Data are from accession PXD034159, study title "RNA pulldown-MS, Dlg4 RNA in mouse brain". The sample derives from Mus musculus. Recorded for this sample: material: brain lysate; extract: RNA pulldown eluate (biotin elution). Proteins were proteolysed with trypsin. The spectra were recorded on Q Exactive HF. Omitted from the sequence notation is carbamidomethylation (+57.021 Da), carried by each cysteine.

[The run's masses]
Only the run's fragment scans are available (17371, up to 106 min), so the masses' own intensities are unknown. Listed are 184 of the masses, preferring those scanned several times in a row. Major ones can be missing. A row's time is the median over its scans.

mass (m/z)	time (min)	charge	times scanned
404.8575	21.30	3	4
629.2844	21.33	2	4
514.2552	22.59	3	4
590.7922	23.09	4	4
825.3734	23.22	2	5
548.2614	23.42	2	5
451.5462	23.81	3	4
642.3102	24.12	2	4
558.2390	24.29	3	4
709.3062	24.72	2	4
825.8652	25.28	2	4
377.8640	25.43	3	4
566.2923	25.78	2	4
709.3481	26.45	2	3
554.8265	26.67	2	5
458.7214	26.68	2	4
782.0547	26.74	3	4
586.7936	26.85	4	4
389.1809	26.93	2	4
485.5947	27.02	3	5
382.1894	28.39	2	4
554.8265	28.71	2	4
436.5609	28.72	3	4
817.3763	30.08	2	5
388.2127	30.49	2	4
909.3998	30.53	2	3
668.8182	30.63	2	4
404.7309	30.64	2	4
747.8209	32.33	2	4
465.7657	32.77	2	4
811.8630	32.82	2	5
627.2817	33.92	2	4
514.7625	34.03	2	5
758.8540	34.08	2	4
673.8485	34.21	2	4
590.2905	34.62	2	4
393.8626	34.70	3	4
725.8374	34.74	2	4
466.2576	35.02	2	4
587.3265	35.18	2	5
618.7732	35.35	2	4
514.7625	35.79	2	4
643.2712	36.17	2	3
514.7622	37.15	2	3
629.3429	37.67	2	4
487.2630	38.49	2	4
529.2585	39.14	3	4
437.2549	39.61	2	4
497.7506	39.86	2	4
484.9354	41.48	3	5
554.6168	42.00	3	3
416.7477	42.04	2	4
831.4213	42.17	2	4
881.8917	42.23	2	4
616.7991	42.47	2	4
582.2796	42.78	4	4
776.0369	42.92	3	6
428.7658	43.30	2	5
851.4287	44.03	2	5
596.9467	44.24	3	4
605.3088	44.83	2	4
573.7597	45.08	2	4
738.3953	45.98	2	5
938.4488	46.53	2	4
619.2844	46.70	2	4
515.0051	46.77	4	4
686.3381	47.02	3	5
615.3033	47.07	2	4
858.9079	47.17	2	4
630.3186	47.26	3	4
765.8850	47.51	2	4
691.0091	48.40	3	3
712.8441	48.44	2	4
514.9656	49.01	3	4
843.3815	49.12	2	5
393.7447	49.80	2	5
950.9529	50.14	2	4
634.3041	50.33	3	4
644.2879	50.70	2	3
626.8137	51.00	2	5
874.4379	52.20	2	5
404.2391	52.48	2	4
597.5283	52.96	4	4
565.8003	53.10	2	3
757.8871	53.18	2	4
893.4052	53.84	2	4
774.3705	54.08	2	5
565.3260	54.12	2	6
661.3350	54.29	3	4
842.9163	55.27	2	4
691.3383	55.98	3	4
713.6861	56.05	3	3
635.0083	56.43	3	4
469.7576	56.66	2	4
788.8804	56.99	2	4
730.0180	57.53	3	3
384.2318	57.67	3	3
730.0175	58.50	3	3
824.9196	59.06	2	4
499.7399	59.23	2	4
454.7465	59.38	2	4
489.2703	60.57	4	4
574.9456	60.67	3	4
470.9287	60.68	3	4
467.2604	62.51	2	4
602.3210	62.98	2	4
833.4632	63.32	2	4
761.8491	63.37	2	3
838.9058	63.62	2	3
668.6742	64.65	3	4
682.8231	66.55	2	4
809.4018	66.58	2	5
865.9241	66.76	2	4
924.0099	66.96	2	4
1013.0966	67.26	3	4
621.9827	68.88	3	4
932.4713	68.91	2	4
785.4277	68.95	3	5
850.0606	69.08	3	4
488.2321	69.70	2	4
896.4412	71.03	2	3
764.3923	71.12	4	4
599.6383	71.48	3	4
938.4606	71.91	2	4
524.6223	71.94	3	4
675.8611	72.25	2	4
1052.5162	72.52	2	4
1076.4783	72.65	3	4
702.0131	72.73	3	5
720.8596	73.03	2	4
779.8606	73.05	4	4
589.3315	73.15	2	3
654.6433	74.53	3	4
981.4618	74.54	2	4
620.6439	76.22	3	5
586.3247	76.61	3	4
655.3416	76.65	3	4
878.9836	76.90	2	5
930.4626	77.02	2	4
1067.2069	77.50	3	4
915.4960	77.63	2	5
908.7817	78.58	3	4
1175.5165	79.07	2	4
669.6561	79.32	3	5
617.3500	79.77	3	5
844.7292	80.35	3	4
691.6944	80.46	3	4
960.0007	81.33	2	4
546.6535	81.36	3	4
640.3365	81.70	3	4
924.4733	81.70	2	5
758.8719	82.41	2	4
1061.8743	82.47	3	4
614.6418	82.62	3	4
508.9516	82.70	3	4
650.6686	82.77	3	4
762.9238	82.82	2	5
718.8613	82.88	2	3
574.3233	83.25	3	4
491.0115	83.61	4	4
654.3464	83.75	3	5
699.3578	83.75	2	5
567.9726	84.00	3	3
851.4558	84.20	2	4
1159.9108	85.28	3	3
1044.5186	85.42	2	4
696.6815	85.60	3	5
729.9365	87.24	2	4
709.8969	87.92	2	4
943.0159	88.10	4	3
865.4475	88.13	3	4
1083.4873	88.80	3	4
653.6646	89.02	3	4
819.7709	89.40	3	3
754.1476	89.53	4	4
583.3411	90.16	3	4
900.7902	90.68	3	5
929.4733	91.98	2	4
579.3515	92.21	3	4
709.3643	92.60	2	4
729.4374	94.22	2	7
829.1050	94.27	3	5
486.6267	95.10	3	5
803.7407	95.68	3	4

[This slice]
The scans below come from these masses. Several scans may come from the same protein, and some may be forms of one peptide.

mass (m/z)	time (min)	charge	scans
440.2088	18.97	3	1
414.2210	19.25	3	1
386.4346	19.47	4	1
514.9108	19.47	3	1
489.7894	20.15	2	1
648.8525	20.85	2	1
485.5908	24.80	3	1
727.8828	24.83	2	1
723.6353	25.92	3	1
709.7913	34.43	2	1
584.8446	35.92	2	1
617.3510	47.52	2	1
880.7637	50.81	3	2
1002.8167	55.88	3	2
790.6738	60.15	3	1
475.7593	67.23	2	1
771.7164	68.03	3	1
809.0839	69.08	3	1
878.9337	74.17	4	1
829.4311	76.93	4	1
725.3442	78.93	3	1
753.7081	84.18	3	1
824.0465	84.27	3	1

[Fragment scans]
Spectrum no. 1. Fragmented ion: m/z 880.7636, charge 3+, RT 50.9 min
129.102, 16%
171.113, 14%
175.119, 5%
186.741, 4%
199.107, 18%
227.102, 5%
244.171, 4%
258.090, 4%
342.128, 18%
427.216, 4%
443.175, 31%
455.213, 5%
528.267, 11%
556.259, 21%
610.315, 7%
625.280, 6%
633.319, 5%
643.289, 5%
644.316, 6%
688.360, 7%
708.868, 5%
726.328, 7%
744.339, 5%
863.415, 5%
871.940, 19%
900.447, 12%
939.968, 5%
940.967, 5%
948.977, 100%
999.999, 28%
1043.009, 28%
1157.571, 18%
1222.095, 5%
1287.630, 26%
Explained peaks: [(171.11, "a2"), (175.12, "y1"), (199.11, "b2"), (227.10, "PE internal"), (258.09, "PC internal"), (342.13, "PED internal"), (443.18, "b4"), (455.21, "PEDI internal"), (528.27, "a5"), (556.26, "b5"), (610.32, "PPEGTK internal"), (625.28, "b6-H2O"), (643.29, "b6"), (644.32, "y11 2+"), (688.36, "y6"), (726.33, "b7-H2O"), (744.34, "b7"), (900.45, "y16 2+"), (939.97, "y17-H2O 2+"), (948.98, "y17 2+"), (1043.01, "y19 2+"), (1287.63, "y11")]
Candidates, best first:
1. TPEDISTPPEGTKPCLQTPVTSER 90%

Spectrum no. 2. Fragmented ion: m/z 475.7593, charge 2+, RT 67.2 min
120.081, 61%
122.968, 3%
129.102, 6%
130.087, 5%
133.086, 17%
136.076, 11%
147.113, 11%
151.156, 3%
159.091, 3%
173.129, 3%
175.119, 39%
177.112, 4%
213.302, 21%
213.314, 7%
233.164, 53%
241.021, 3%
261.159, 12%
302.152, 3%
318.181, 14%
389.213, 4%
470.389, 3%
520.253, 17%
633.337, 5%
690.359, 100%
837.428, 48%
Explained peaks: [(120.08, "imm. F"), (175.12, "y1"), (233.16, "a2"), (261.16, "b2"), (302.15, "GLM internal"), (318.18, "b3"), (389.21, "y3"), (520.25, "y4"), (633.34, "y5"), (690.36, "y6"), (837.43, "y7")]
Candidates, best first:
1. IFGLMVDR 99%

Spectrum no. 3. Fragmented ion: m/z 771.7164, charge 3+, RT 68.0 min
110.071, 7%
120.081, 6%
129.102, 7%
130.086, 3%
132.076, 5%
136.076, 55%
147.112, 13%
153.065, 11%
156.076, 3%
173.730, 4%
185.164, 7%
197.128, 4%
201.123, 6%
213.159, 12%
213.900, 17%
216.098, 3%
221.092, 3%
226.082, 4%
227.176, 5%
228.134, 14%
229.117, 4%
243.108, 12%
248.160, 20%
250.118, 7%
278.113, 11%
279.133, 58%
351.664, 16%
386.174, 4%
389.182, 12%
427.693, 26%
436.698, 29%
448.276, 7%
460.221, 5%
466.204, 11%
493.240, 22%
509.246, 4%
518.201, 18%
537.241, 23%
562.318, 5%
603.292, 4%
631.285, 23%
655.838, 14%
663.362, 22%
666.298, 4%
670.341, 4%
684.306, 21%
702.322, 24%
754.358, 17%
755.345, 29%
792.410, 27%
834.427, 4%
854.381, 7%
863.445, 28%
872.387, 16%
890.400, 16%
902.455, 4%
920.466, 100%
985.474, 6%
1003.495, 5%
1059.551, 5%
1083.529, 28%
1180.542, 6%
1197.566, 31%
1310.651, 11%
Explained peaks: [(129.10, "y1-H2O"), (130.09, "y1-NH3"), (136.08, "imm. Y"), (147.11, "y1"), (201.12, "TV internal"), (216.10, "TN internal"), (221.09, "YG internal"), (226.08, "b2-NH3"), (227.18, "LL internal"), (228.13, "LN internal"), (243.11, "b2"), (248.16, "y2"), (250.12, "NY-CO internal"), (278.11, "NY internal"), (389.18, "M(+15.99)QI internal"), (448.28, "y4"), (460.22, "M(+15.99)QIA internal"), (518.20, "b4"), (562.32, "y5"), (603.29, "a5"), (631.29, "b5"), (655.84, "y12 2+"), (663.36, "y6"), (684.31, "b6-H2O"), (702.32, "b6"), (792.41, "y7"), (863.45, "y8"), (872.39, "b8-H2O"), (890.40, "b8"), (902.46, "y9-H2O"), (920.47, "y9"), (985.47, "b9-H2O"), (1003.50, "b9"), (1083.53, "y10"), (1180.54, "y11-NH3"), (1197.57, "y11"), (1310.65, "y12")]
Candidates, best first:
1. NQM(+15.99)QIASTLLNYGAETNTVTK 99%

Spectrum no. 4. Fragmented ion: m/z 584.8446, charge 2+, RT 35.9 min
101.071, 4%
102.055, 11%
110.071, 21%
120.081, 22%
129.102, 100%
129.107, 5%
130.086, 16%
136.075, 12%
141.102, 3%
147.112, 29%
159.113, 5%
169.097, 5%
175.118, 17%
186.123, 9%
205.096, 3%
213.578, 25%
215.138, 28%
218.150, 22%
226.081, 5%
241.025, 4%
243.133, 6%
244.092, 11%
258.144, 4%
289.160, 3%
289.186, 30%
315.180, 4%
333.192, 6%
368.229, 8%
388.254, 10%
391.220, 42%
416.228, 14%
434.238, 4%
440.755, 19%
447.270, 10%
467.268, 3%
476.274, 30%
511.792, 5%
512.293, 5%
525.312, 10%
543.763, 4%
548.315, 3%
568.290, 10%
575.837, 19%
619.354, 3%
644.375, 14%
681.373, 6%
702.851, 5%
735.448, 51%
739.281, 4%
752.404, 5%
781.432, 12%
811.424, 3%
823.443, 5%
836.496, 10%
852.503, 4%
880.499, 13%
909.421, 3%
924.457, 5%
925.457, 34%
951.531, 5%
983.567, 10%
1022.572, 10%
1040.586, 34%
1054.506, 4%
Explained peaks: [(110.07, "imm. H"), (120.08, "imm. F"), (129.10, "y1-H2O"), (130.09, "y1-NH3"), (147.11, "y1"), (169.10, "b2-NH3"), (186.12, "b2"), (205.10, "GF internal"), (218.15, "y2"), (289.19, "y3"), (315.18, "b3-H2O"), (333.19, "b3"), (368.23, "y7 2+"), (388.25, "y4"), (391.22, "b7 2+"), (416.23, "b4-H2O"), (434.24, "b4"), (440.76, "b8 2+"), (447.27, "PLHV internal"), (467.27, "b9-H2O 2+"), (476.27, "b9 2+"), (511.79, "b10 2+"), (512.29, "b10 2+ M+1"), (525.31, "y5"), (575.84, "precursor-H2O 2+"), (644.38, "b6"), (735.45, "y7"), (781.43, "b7"), (836.50, "y8"), (852.50, "a8"), (880.50, "b8"), (951.53, "b9"), (983.57, "y9"), (1022.57, "b10"), (1040.59, "y10")]
Candidates, best first:
1. KGFTPLHVAAK 99%

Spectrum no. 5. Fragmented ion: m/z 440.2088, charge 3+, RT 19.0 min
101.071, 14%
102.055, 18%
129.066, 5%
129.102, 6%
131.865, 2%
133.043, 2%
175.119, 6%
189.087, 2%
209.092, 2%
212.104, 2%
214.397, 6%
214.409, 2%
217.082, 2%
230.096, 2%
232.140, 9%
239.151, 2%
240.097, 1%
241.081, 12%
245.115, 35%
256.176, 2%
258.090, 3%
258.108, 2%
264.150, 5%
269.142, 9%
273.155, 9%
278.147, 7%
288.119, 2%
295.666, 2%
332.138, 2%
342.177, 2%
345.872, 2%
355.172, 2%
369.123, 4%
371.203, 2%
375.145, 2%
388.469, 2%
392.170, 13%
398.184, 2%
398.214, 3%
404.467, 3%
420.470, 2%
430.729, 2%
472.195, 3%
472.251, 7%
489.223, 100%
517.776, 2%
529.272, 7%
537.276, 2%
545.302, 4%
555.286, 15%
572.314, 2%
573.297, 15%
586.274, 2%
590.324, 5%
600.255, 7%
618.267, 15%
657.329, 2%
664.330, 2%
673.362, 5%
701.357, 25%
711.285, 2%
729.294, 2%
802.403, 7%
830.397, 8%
Explained peaks: [(101.07, "imm. Q"), (102.06, "imm. E"), (133.04, "imm. C(cam)"), (175.12, "y1"), (189.09, "DT-CO internal"), (217.08, "DT internal"), (230.10, "PC-CO internal"), (232.14, "y2"), (239.15, "b2-NH3"), (240.10, "QE-H2O internal"), (245.12, "y4 2+"), (256.18, "b2"), (258.09, "PC internal"), (258.11, "QE internal"), (278.15, "b5-H2O 2+"), (342.18, "b6-H2O 2+"), (371.20, "b3"), (375.15, "y3-NH3"), (392.17, "y3"), (472.20, "y4-NH3"), (472.25, "b4"), (489.22, "y4"), (545.30, "a5"), (555.29, "b5-H2O"), (573.30, "b5"), (600.26, "y5-H2O"), (618.27, "y5"), (673.36, "a6"), (701.36, "b6"), (729.29, "y6-NH3"), (802.40, "a7"), (830.40, "b7")]
Candidates, best first:
1. VRDTTQEPCGR 99%

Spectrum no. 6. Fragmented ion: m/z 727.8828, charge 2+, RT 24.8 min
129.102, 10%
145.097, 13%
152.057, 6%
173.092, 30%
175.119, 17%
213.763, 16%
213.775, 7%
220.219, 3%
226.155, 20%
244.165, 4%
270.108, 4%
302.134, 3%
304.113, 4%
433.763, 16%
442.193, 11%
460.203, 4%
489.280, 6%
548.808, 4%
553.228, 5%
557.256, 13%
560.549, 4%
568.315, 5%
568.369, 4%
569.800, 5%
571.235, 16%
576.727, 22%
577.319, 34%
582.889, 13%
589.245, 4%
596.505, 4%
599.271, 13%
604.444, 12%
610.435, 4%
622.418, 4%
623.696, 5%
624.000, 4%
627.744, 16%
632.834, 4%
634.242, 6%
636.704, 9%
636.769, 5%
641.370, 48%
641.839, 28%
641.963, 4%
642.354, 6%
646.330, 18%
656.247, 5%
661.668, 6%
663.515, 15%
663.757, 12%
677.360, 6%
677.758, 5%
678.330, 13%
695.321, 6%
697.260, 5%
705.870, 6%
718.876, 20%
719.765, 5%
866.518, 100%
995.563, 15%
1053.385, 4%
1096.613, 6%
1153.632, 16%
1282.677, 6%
Explained peaks: [(145.10, "a2"), (173.09, "b2"), (175.12, "y1"), (226.16, "PK internal"), (302.13, "b3"), (433.76, "y8 2+"), (442.19, "b5-H2O"), (460.20, "b5"), (489.28, "y9-H2O 2+"), (548.81, "y10 2+"), (568.32, "y11-H2O 2+"), (571.24, "b6-H2O"), (577.32, "y11 2+"), (589.25, "b6"), (632.83, "y12-H2O 2+"), (641.37, "y6"), (641.84, "y12 2+"), (677.36, "y13 2+"), (718.88, "precursor-H2O 2+"), (866.52, "y8"), (995.56, "y9"), (1096.61, "y10"), (1153.63, "y11"), (1282.68, "y12")]
Candidates, best first:
1. TAEGTEPKPQGAIR 99%

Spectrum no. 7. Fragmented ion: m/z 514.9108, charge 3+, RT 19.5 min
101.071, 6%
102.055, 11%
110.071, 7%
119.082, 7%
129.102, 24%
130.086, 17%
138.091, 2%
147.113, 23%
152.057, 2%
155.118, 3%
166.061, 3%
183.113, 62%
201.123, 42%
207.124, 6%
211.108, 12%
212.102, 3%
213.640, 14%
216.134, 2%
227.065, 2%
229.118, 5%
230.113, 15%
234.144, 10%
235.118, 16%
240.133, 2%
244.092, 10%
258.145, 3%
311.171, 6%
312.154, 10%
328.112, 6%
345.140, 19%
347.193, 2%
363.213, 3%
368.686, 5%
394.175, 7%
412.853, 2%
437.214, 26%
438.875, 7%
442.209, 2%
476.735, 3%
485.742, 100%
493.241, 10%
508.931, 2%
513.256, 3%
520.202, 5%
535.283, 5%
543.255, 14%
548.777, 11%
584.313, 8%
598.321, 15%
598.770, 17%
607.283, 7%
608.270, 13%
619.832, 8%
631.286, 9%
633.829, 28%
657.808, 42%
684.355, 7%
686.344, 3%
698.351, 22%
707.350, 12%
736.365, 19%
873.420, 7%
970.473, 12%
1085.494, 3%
Explained peaks: [(101.07, "imm. Q"), (102.06, "a1"), (110.07, "imm. H"), (129.10, "y1-H2O"), (130.09, "y1-NH3"), (147.11, "y1"), (201.12, "a2"), (207.12, "PH-CO internal"), (211.11, "b2-H2O"), (212.10, "TQ-H2O internal"), (216.13, "y2-H2O"), (229.12, "b2"), (230.11, "TQ internal"), (234.14, "y2"), (235.12, "PH internal"), (244.09, "QD internal"), (312.15, "b3-H2O"), (345.14, "TQD internal"), (363.21, "PHK internal"), (368.69, "y6 2+"), (394.18, "y3"), (437.21, "y7 2+"), (438.88, "y11 3+"), (476.74, "y8-H2O 2+"), (485.74, "y8 2+"), (493.24, "y4"), (543.26, "y9 2+"), (598.77, "y10-NH3 2+"), (607.28, "y10 2+"), (608.27, "y5"), (657.81, "y11 2+"), (736.37, "y6"), (873.42, "y7"), (970.47, "y8"), (1085.49, "y9")]
Candidates, best first:
1. EVTQDPHKDVCSK 99%

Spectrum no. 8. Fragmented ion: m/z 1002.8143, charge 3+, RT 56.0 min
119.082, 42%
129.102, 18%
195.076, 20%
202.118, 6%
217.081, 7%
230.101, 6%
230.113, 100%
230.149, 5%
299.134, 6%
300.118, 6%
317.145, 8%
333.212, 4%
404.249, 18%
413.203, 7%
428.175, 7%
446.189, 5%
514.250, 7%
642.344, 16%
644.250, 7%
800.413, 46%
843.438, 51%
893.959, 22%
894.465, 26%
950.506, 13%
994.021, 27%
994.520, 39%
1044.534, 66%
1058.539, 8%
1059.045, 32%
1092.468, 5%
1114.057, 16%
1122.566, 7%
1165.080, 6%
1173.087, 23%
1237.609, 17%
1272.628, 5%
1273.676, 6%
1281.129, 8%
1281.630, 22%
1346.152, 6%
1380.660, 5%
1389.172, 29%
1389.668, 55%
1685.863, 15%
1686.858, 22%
Explained peaks: [(129.10, "y1-H2O"), (202.12, "a2"), (217.08, "SE internal"), (230.11, "b2"), (230.15, "TK internal"), (299.13, "b3-H2O"), (300.12, "b3-NH3"), (317.15, "b3"), (333.21, "y3"), (404.25, "y4"), (413.20, "PSEV internal"), (428.18, "b4-H2O"), (446.19, "b4"), (514.25, "PSEVT internal"), (642.34, "PSEVTK internal"), (644.25, "b6-H2O"), (800.41, "y8"), (843.44, "y16 2+"), (893.96, "y17 2+"), (894.47, "y17 2+ M+1"), (950.51, "y18 2+"), (994.02, "y19 2+"), (994.52, "y19 2+ M+1"), (1044.53, "y10"), (1058.54, "y20 2+"), (1114.06, "y21-NH3 2+"), (1122.57, "y21 2+"), (1173.09, "y22 2+"), (1237.61, "y23 2+"), (1272.63, "y24-NH3 2+"), (1273.68, "y12"), (1281.13, "y24 2+"), (1281.63, "y24 2+ M+1"), (1380.66, "y26-NH3 2+"), (1389.17, "y26 2+"), (1389.67, "y26 2+ M+1"), (1685.86, "y16"), (1686.86, "y16 M+1")]
Candidates, best first:
1. TQSESETQESLTPSEVTKPFPPSDASVK 99%

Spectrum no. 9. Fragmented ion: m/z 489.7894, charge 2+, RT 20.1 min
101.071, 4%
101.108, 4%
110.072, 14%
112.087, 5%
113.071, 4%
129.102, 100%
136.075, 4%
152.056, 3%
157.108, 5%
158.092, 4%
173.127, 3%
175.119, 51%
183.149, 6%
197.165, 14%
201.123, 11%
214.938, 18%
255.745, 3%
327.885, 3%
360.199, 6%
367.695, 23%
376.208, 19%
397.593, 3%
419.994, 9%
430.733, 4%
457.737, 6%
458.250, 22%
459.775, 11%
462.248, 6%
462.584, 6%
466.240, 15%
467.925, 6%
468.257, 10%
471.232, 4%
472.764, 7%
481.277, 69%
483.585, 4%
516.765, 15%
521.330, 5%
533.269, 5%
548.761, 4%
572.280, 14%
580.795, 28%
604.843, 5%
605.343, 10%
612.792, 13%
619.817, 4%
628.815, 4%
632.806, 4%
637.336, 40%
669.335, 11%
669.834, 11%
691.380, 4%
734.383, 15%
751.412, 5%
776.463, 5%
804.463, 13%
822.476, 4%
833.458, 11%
Explained peaks: [(101.11, "a1"), (110.07, "imm. H"), (112.09, "imm. R-NH3"), (157.11, "y1-H2O"), (158.09, "y1-NH3"), (175.12, "y1"), (367.70, "y5-NH3 2+"), (376.21, "y5 2+"), (458.25, "y3"), (481.28, "precursor-NH3 2+"), (521.33, "b4"), (734.38, "y5-NH3"), (751.41, "y5"), (776.46, "a6"), (804.46, "b6"), (833.46, "y6-NH3")]
Candidates, best first:
1. KVHRPWR 70%

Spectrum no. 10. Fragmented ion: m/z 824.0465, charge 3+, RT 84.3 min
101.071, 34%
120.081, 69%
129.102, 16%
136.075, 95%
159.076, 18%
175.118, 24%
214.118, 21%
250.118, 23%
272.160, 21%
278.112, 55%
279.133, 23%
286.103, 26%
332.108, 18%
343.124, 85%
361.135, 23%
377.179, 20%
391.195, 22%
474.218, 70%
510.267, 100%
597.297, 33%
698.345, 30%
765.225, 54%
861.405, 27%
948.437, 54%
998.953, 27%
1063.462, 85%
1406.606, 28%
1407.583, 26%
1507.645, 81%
Explained peaks: [(129.10, "y1-H2O"), (136.08, "imm. Y"), (159.08, "TG internal"), (214.12, "VN internal"), (250.12, "NY-CO internal"), (272.16, "TGL internal"), (278.11, "NY internal"), (286.10, "b3-H2O"), (332.11, "TDD internal"), (343.12, "b4-H2O"), (361.14, "b4"), (377.18, "VNY internal"), (391.20, "NYL internal"), (474.22, "b5"), (510.27, "y4"), (597.30, "y5"), (698.35, "y6"), (861.41, "y7"), (948.44, "y8"), (998.95, "y17 2+"), (1063.46, "y9"), (1406.61, "y12"), (1507.65, "y13")]
Candidates, best first:
1. DSTGLVNYLTDDLN(+0.98)SYTSPHEK 90%

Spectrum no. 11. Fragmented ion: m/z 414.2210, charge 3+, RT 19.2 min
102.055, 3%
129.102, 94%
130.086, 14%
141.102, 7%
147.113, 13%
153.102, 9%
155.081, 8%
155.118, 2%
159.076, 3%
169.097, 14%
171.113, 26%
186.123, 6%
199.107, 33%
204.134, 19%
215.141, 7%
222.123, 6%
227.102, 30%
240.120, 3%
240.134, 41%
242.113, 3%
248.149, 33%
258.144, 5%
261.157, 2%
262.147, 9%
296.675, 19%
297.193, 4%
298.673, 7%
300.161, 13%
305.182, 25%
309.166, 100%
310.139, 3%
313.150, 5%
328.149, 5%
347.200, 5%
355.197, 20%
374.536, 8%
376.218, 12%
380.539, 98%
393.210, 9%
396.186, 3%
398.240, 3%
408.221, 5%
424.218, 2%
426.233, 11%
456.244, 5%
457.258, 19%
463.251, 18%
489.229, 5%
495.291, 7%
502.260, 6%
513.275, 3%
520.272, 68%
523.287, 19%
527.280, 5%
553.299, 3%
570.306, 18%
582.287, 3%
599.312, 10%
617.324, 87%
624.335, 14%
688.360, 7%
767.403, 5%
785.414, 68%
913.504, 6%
Explained peaks: [(102.06, "imm. E"), (129.10, "y1-H2O"), (130.09, "y1-NH3"), (141.10, "PA-CO internal"), (147.11, "y1"), (155.08, "PG internal"), (159.08, "SA internal"), (169.10, "PA internal"), (171.11, "a2"), (186.12, "y2-H2O"), (199.11, "b2"), (204.13, "y2"), (227.10, "PE internal"), (240.13, "EK-H2O internal"), (242.11, "PGS internal"), (258.14, "EK internal"), (297.19, "KPA internal"), (305.18, "y3"), (309.17, "y7 2+"), (310.14, "b3-H2O"), (313.15, "APGS internal"), (328.15, "b3"), (355.20, "PEK internal"), (376.22, "y4"), (380.54, "y12 3+"), (393.21, "y9 2+"), (408.22, "precursor-H2O 3+"), (424.22, "b9-H2O 2+"), (426.23, "EKPA internal"), (456.24, "b4"), (457.26, "y10 2+"), (463.25, "y5"), (502.26, "y6-H2O"), (520.27, "y6"), (523.29, "PEKPA internal"), (553.30, "b5"), (570.31, "y12 2+"), (599.31, "y7-H2O"), (617.32, "y7"), (624.34, "b6"), (688.36, "y8"), (767.40, "y9-H2O"), (785.41, "y9"), (913.50, "y10")]
Candidates, best first:
1. TPEKPAPGSATGK 99%

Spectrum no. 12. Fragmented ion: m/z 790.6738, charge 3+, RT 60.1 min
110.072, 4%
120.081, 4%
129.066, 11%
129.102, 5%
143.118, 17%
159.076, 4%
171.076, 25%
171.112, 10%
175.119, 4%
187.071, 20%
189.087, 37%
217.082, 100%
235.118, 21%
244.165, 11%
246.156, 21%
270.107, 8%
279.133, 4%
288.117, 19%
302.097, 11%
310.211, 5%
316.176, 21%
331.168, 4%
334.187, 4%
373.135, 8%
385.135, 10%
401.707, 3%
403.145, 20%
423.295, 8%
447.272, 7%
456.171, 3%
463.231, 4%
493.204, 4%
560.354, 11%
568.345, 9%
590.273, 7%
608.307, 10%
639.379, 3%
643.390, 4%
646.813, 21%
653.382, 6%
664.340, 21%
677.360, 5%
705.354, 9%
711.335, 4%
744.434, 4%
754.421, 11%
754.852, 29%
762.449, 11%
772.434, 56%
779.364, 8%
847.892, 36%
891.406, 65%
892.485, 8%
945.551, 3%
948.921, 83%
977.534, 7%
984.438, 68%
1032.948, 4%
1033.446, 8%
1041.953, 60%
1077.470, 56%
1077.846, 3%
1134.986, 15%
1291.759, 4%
Explained peaks: [(120.08, "imm. F"), (159.08, "DA-CO internal"), (175.12, "y1"), (187.07, "DA internal"), (189.09, "a2"), (217.08, "b2"), (246.16, "y2"), (270.11, "b3-H2O"), (288.12, "b3"), (302.10, "DAD internal"), (373.14, "DADA internal"), (385.14, "b4-H2O"), (403.15, "b4"), (456.17, "b5-H2O"), (590.27, "y10 2+"), (646.81, "y11 2+"), (664.34, "y6"), (711.34, "y12 2+"), (754.85, "y13 2+"), (779.36, "y7"), (847.89, "y14 2+"), (891.41, "y15 2+"), (948.92, "y16 2+"), (984.44, "y17 2+"), (1032.95, "y18-H2O 2+"), (1033.45, "y18-NH3 2+"), (1041.95, "y18 2+"), (1077.47, "y19 2+"), (1134.99, "y20 2+")]
Candidates, best first:
1. TDADADSWSEIREDDAAFEAR 99%

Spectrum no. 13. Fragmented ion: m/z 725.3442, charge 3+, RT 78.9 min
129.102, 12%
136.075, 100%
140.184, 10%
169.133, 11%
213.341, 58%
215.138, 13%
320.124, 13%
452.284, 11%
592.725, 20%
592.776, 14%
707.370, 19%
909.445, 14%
Explained peaks: [(129.10, "y1-H2O"), (592.78, "y10 2+"), (707.37, "y12 2+")]
Candidates, best first:
1. KCQEQSTKFEISSNSCLK 60%

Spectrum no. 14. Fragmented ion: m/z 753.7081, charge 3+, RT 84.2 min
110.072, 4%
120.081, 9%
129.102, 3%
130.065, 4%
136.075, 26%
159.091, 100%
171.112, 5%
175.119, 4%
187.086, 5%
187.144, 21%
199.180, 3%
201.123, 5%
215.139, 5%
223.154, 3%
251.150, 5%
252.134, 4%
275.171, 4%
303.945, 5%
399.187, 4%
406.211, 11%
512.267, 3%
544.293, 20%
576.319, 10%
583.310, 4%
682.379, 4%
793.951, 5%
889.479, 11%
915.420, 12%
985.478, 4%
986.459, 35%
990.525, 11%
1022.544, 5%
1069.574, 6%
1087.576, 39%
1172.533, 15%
Explained peaks: [(110.07, "imm. H"), (129.10, "y1-H2O"), (136.08, "imm. Y"), (159.09, "imm. W"), (171.11, "LG internal"), (201.12, "y2-NH3"), (223.15, "a2"), (251.15, "b2"), (275.17, "y3"), (399.19, "PTAE internal"), (406.21, "y4"), (512.27, "PTAEI internal"), (544.29, "y11 2+"), (576.32, "y6"), (583.31, "PTAEIA internal"), (889.48, "y9"), (915.42, "b8"), (986.46, "b9"), (990.53, "y10"), (1069.57, "y11-H2O"), (1087.58, "y11"), (1172.53, "b10")]
Candidates, best first:
1. HLLGDTN(+0.98)YAWPTAEIAVMGAK 75%

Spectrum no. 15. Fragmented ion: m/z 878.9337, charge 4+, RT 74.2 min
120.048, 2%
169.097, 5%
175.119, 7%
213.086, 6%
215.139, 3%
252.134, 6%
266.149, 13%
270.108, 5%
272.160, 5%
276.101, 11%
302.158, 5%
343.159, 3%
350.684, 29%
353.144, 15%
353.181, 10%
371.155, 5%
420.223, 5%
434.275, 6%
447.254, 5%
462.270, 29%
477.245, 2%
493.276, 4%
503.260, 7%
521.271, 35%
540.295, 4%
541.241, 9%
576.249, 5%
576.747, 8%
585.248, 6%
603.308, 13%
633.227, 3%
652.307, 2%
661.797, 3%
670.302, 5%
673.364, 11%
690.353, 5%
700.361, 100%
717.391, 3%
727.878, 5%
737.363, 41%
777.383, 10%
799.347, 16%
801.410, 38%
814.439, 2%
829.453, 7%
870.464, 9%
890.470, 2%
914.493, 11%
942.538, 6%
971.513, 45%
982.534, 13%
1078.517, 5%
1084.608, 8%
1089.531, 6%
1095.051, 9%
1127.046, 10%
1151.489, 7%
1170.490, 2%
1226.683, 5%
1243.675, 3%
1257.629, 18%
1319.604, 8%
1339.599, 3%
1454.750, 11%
Explained peaks: nothing assigned
Candidates, best first: no peptide assigned
Several fragments fit a peptide of similar m/z: GAM(+15.99)PPAPVPPGTPAPPGPATMM(+15.99)PDGTLGLTPPTTER (4+), giving y1 175.12, b3 276.10, b6 541.24, y5 603.31, y6 700.36, b8 737.36, y7 801.41, y8 914.49, y9 971.51, b14 1257.63, y14 1454.75

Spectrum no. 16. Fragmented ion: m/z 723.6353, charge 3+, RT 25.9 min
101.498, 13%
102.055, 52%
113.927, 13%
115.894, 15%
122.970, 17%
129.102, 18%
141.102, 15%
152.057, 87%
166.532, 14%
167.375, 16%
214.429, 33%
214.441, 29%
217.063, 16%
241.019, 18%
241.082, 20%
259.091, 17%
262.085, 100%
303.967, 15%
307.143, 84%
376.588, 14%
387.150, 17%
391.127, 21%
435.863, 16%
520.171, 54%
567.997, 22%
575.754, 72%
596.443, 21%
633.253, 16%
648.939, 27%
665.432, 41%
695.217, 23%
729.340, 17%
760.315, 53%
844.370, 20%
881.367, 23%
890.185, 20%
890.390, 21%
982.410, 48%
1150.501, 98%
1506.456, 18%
Explained peaks: [(102.06, "imm. E"), (129.10, "y1-H2O"), (241.08, "EE-H2O internal"), (259.09, "EE internal"), (262.09, "b2"), (307.14, "y2"), (387.15, "QEE internal"), (391.13, "b3"), (520.17, "b4"), (575.75, "y10 2+"), (633.25, "b5"), (760.32, "y13-NH3 2+"), (881.37, "y7"), (982.41, "y8"), (1150.50, "y10")]
Candidates, best first:
1. M(+15.99)NEEIQEEPATSEDKDCK 90%

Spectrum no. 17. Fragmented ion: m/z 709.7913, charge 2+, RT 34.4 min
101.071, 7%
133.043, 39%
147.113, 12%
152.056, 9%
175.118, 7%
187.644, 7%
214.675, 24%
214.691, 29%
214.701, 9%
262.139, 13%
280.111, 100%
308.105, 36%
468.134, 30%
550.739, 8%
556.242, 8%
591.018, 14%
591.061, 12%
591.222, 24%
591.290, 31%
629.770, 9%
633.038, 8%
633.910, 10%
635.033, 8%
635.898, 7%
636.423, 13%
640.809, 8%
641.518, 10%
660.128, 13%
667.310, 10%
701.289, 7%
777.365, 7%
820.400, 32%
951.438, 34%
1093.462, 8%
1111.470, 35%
Explained peaks: [(133.04, "a1"), (147.11, "y1"), (262.14, "y2"), (280.11, "a2"), (308.11, "b2"), (468.13, "b3"), (556.24, "y9 2+"), (629.77, "y10 2+"), (820.40, "y7"), (951.44, "y8"), (1093.46, "y9-H2O"), (1111.47, "y9")]
Candidates, best first:
1. CFCMTDDKVDK 99%

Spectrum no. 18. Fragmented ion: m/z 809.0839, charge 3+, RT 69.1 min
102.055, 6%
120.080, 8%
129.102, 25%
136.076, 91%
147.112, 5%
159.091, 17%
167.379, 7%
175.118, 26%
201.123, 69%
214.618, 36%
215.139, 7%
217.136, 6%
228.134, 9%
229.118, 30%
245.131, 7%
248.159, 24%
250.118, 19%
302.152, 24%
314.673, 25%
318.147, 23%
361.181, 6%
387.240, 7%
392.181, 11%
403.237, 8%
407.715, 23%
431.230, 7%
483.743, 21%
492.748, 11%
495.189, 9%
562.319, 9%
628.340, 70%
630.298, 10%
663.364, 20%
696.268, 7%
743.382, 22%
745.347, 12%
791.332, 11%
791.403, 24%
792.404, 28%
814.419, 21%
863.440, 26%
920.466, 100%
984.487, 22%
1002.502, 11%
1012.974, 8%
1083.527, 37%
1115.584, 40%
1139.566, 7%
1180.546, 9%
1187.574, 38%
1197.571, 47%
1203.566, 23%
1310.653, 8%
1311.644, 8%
Compared with scan 3, the neutral mass is about 112.10 Da heavier. Shared peaks include scan 3's y5, y6, y7, y8, y9, y10, y11 and y12. Moved by the same mass: that scan's b4 to 630.30 (b5 here), b5 to 743.38 (b6 here), b6 to 814.42 (b7 here), b8 to 1002.50 (b9 here), b9 to 1115.58 (b10 here).
Explained peaks: [(102.06, "imm. E"), (129.10, "y1-H2O"), (136.08, "imm. Y"), (147.11, "y1"), (201.12, "TV internal"), (215.14, "TL internal"), (228.13, "LN internal"), (248.16, "y2"), (407.72, "b7 2+"), (492.75, "b9-H2O 2+"), (562.32, "y5"), (630.30, "b5"), (663.36, "y6"), (743.38, "b6"), (792.40, "y7"), (814.42, "b7"), (863.44, "y8"), (920.47, "y9"), (984.49, "b9-H2O"), (1002.50, "b9"), (1083.53, "y10"), (1115.58, "b10"), (1180.55, "y11-NH3"), (1197.57, "y11"), (1310.65, "y12")]
Candidates, best first:
1. KNQMQIASTLLNYGAETNTVTK 99%

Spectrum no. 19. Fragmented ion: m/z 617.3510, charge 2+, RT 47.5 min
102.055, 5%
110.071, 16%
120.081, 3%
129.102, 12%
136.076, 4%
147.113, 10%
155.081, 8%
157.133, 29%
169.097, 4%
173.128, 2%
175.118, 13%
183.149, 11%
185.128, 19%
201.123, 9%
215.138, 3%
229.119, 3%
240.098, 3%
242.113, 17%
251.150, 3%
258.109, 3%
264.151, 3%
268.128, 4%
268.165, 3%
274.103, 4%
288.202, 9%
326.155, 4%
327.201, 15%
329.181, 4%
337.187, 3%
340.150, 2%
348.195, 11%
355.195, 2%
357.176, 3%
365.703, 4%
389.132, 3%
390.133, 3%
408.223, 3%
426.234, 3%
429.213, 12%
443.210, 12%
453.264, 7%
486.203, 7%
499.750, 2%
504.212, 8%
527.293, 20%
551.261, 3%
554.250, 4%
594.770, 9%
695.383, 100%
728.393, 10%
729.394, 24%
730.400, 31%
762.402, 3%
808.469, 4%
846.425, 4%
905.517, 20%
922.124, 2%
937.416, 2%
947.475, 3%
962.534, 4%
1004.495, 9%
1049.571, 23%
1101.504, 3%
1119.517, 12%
Explained peaks: [(155.08, "GP internal"), (157.13, "a2"), (169.10, "PA internal"), (173.13, "IS-CO internal"), (175.12, "y1"), (185.13, "b2"), (201.12, "IS internal"), (242.11, "SGP internal"), (268.17, "GPL internal"), (329.18, "b4"), (337.19, "PAPA internal"), (348.20, "y7 2+"), (355.20, "ISGP internal"), (408.22, "b5-H2O"), (426.23, "b5"), (453.26, "y9 2+"), (527.29, "y5"), (695.38, "y7"), (808.47, "y8"), (905.52, "y9"), (962.53, "b11"), (1049.57, "y11")]
Candidates, best first:
1. AISGPLPAPASPR 99%

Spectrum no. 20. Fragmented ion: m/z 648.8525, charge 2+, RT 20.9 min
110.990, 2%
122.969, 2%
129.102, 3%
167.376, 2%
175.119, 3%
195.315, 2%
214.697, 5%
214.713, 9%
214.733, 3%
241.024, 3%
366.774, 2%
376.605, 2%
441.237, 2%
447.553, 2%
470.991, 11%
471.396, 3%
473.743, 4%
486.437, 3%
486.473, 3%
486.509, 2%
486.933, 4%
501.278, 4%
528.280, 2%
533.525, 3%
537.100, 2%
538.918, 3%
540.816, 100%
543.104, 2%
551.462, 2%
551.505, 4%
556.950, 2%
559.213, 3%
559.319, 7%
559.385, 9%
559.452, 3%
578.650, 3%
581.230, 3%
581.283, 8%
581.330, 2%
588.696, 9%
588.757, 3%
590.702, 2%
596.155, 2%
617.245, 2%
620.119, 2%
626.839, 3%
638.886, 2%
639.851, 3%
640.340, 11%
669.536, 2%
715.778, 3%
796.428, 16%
Explained peaks: [(175.12, "y1"), (501.28, "b4"), (540.82, "y10 2+"), (639.85, "precursor-H2O 2+"), (640.34, "precursor-NH3 2+"), (796.43, "y8")]
Candidates, best first:
1. TDKRPPVPSSGR 75%

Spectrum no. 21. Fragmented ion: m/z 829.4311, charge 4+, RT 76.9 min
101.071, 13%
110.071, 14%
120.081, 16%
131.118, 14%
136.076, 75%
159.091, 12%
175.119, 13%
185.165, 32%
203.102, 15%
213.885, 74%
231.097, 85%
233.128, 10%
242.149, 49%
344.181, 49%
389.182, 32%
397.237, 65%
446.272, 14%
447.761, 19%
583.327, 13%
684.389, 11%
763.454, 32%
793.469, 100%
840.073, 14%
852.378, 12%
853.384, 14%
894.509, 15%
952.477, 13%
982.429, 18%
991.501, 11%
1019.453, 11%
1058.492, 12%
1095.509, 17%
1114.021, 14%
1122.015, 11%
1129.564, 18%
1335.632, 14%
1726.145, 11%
Explained peaks: [(101.07, "imm. Q"), (110.07, "imm. H"), (136.08, "imm. Y"), (175.12, "y1"), (203.10, "a2"), (231.10, "b2"), (242.15, "QL internal"), (344.18, "b3"), (397.24, "y7 2+"), (446.27, "y4"), (447.76, "y8 2+"), (583.33, "y5"), (684.39, "b6"), (793.47, "y7"), (840.07, "y23 3+"), (894.51, "y8"), (952.48, "y18-H2O 2+"), (1129.56, "b21 2+")]
Candidates, best first:
1. TEIVQLLLQHM(+15.99)AHPDAATTNGYTPLHISAR 90%

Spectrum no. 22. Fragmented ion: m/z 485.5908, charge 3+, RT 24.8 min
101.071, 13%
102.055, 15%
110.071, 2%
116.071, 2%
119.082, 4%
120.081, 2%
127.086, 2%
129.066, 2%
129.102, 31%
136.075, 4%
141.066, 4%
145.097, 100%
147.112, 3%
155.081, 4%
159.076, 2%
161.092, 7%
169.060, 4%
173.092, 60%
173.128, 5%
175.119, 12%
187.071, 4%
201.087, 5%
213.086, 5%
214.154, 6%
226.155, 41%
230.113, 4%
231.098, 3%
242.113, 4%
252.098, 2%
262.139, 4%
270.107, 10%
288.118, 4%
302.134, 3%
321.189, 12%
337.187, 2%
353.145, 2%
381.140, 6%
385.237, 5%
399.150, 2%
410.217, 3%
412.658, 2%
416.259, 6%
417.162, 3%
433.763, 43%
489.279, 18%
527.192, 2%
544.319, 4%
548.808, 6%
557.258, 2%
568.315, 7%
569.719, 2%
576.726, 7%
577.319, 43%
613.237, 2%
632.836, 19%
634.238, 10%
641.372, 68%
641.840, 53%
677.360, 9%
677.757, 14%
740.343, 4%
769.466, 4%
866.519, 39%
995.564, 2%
The same neutral mass as scan 6, at another charge and at about the same time. Shared peaks include scan 6's y6, y8, y8 2+, y9, y10 2+, y11 2+, y12 2+ and y13 2+.
Explained peaks: [(101.07, "imm. Q"), (102.06, "imm. E"), (129.07, "GA internal"), (141.07, "GT-H2O internal"), (145.10, "a2"), (155.08, "b2-H2O"), (159.08, "GT internal"), (169.06, "EG-H2O internal"), (173.09, "b2"), (175.12, "y1"), (187.07, "EG internal"), (201.09, "AE internal"), (213.09, "TE-H2O internal"), (226.16, "PK internal"), (231.10, "TE internal"), (270.11, "EGT-H2O internal"), (288.12, "EGT internal"), (302.13, "b3"), (321.19, "y6 2+"), (385.24, "y7 2+"), (416.26, "y4"), (417.16, "EGTE internal"), (433.76, "y8 2+"), (489.28, "y9-H2O 2+"), (544.32, "y5"), (548.81, "y10 2+"), (568.32, "y11-H2O 2+"), (577.32, "y11 2+"), (632.84, "y12-H2O 2+"), (641.37, "y6"), (641.84, "y12 2+"), (677.36, "y13 2+"), (769.47, "y7"), (866.52, "y8"), (995.56, "y9")]
Candidates, best first:
1. TAEGTEPKPQGAIR 99%

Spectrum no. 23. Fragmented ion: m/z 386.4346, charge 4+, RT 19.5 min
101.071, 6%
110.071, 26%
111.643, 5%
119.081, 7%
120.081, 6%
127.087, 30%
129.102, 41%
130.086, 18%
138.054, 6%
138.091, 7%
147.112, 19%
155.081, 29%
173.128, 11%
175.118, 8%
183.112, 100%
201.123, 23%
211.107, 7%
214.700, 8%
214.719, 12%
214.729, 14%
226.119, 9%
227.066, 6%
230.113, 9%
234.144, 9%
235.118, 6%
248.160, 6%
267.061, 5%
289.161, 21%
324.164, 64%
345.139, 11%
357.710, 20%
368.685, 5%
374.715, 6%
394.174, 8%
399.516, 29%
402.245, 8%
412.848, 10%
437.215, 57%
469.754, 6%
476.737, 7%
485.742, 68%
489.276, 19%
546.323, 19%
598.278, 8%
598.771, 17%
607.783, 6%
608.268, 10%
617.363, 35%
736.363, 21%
The same neutral mass as scan 7, at another charge and at about the same time. The peaks in common include that scan's y1, y2, y3, y5, y6, y6 2+, y7 2+ and y8 2+.
Explained peaks: [(101.07, "imm. Q"), (110.07, "imm. H"), (129.10, "y1-H2O"), (130.09, "y1-NH3"), (147.11, "y1"), (201.12, "a2"), (211.11, "b2-H2O"), (230.11, "TQ internal"), (234.14, "y2"), (235.12, "PH internal"), (324.16, "y8 3+"), (345.14, "TQD internal"), (368.69, "y6 2+"), (394.17, "y3"), (437.22, "y7 2+"), (476.74, "y8-H2O 2+"), (485.74, "y8 2+"), (598.28, "y10-H2O 2+"), (598.77, "y10-NH3 2+"), (608.27, "y5"), (736.36, "y6")]
Candidates, best first:
1. EVTQDPHKDVCSK 99%

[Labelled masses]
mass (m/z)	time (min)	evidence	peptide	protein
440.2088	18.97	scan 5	VRDTTQEPCGR	Ank2
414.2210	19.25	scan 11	TPEKPAPGSATGK	Ank2
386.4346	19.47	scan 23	EVTQDPHKDVCSK	Ank2
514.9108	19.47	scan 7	EVTQDPHKDVCSK	Ank2
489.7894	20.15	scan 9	KVHRPWR (uncertain)	Pccb, if the peptide is right
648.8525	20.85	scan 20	TDKRPPVPSSGR (uncertain)	Ank2, if the peptide is right
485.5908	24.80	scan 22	TAEGTEPKPQGAIR	Ank2
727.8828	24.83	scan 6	TAEGTEPKPQGAIR	Ank2
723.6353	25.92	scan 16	M(+15.99)NEEIQEEPATSEDKDCK	Ank2
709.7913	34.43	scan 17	CFCMTDDKVDK	Ank2
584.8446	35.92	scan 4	KGFTPLHVAAK	Ank2 (or a close relative)
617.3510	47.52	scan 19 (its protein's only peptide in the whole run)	AISGPLPAPASPR	Wipf3 (rests on one peptide)
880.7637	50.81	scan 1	TPEDISTPPEGTKPCLQTPVTSER	Ank2
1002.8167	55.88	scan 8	TQSESETQESLTPSEVTKPFPPSDASVK	Ank2
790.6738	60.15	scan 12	TDADADSWSEIREDDAAFEAR	Ank2
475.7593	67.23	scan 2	IFGLMVDR	Ank2
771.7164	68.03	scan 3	NQM(+15.99)QIASTLLNYGAETNTVTK	Ank2
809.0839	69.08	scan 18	KNQMQIASTLLNYGAETNTVTK	Ank2
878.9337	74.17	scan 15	not assigned	-
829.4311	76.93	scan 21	TEIVQLLLQHM(+15.99)AHPDAATTNGYTPLHISAR	Ank2
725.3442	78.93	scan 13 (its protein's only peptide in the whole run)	KCQEQSTKFEISSNSCLK (uncertain)	Zfp804b, if the peptide is right (rests on one peptide)
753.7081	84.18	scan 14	HLLGDTN(+0.98)YAWPTAEIAVMGAK (uncertain)	Pccb, if the peptide is right
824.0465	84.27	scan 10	DSTGLVNYLTDDLN(+0.98)SYTSPHEK	Ank2

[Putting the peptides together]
- Scans 1, 2, 3, 4, 5, 6, 7, 8, 10, 11, 12, 16, 17, 18, 21, 22 and 23: 15 peptides of Ankyrin-2 (Ank2, Q8C8R3). These scans cover residues 510-539, 562-572, 639-660, 1313-1323, 1384-1394, 1598-1619, 1905-1917, 2273-2285, 2322-2363, 2683-2700, 2995-3015, 3023-3030 and 3739-3762 of its 3898 residues. 1 of the peptides could also come from a close relative. Scan 20 may belong here too.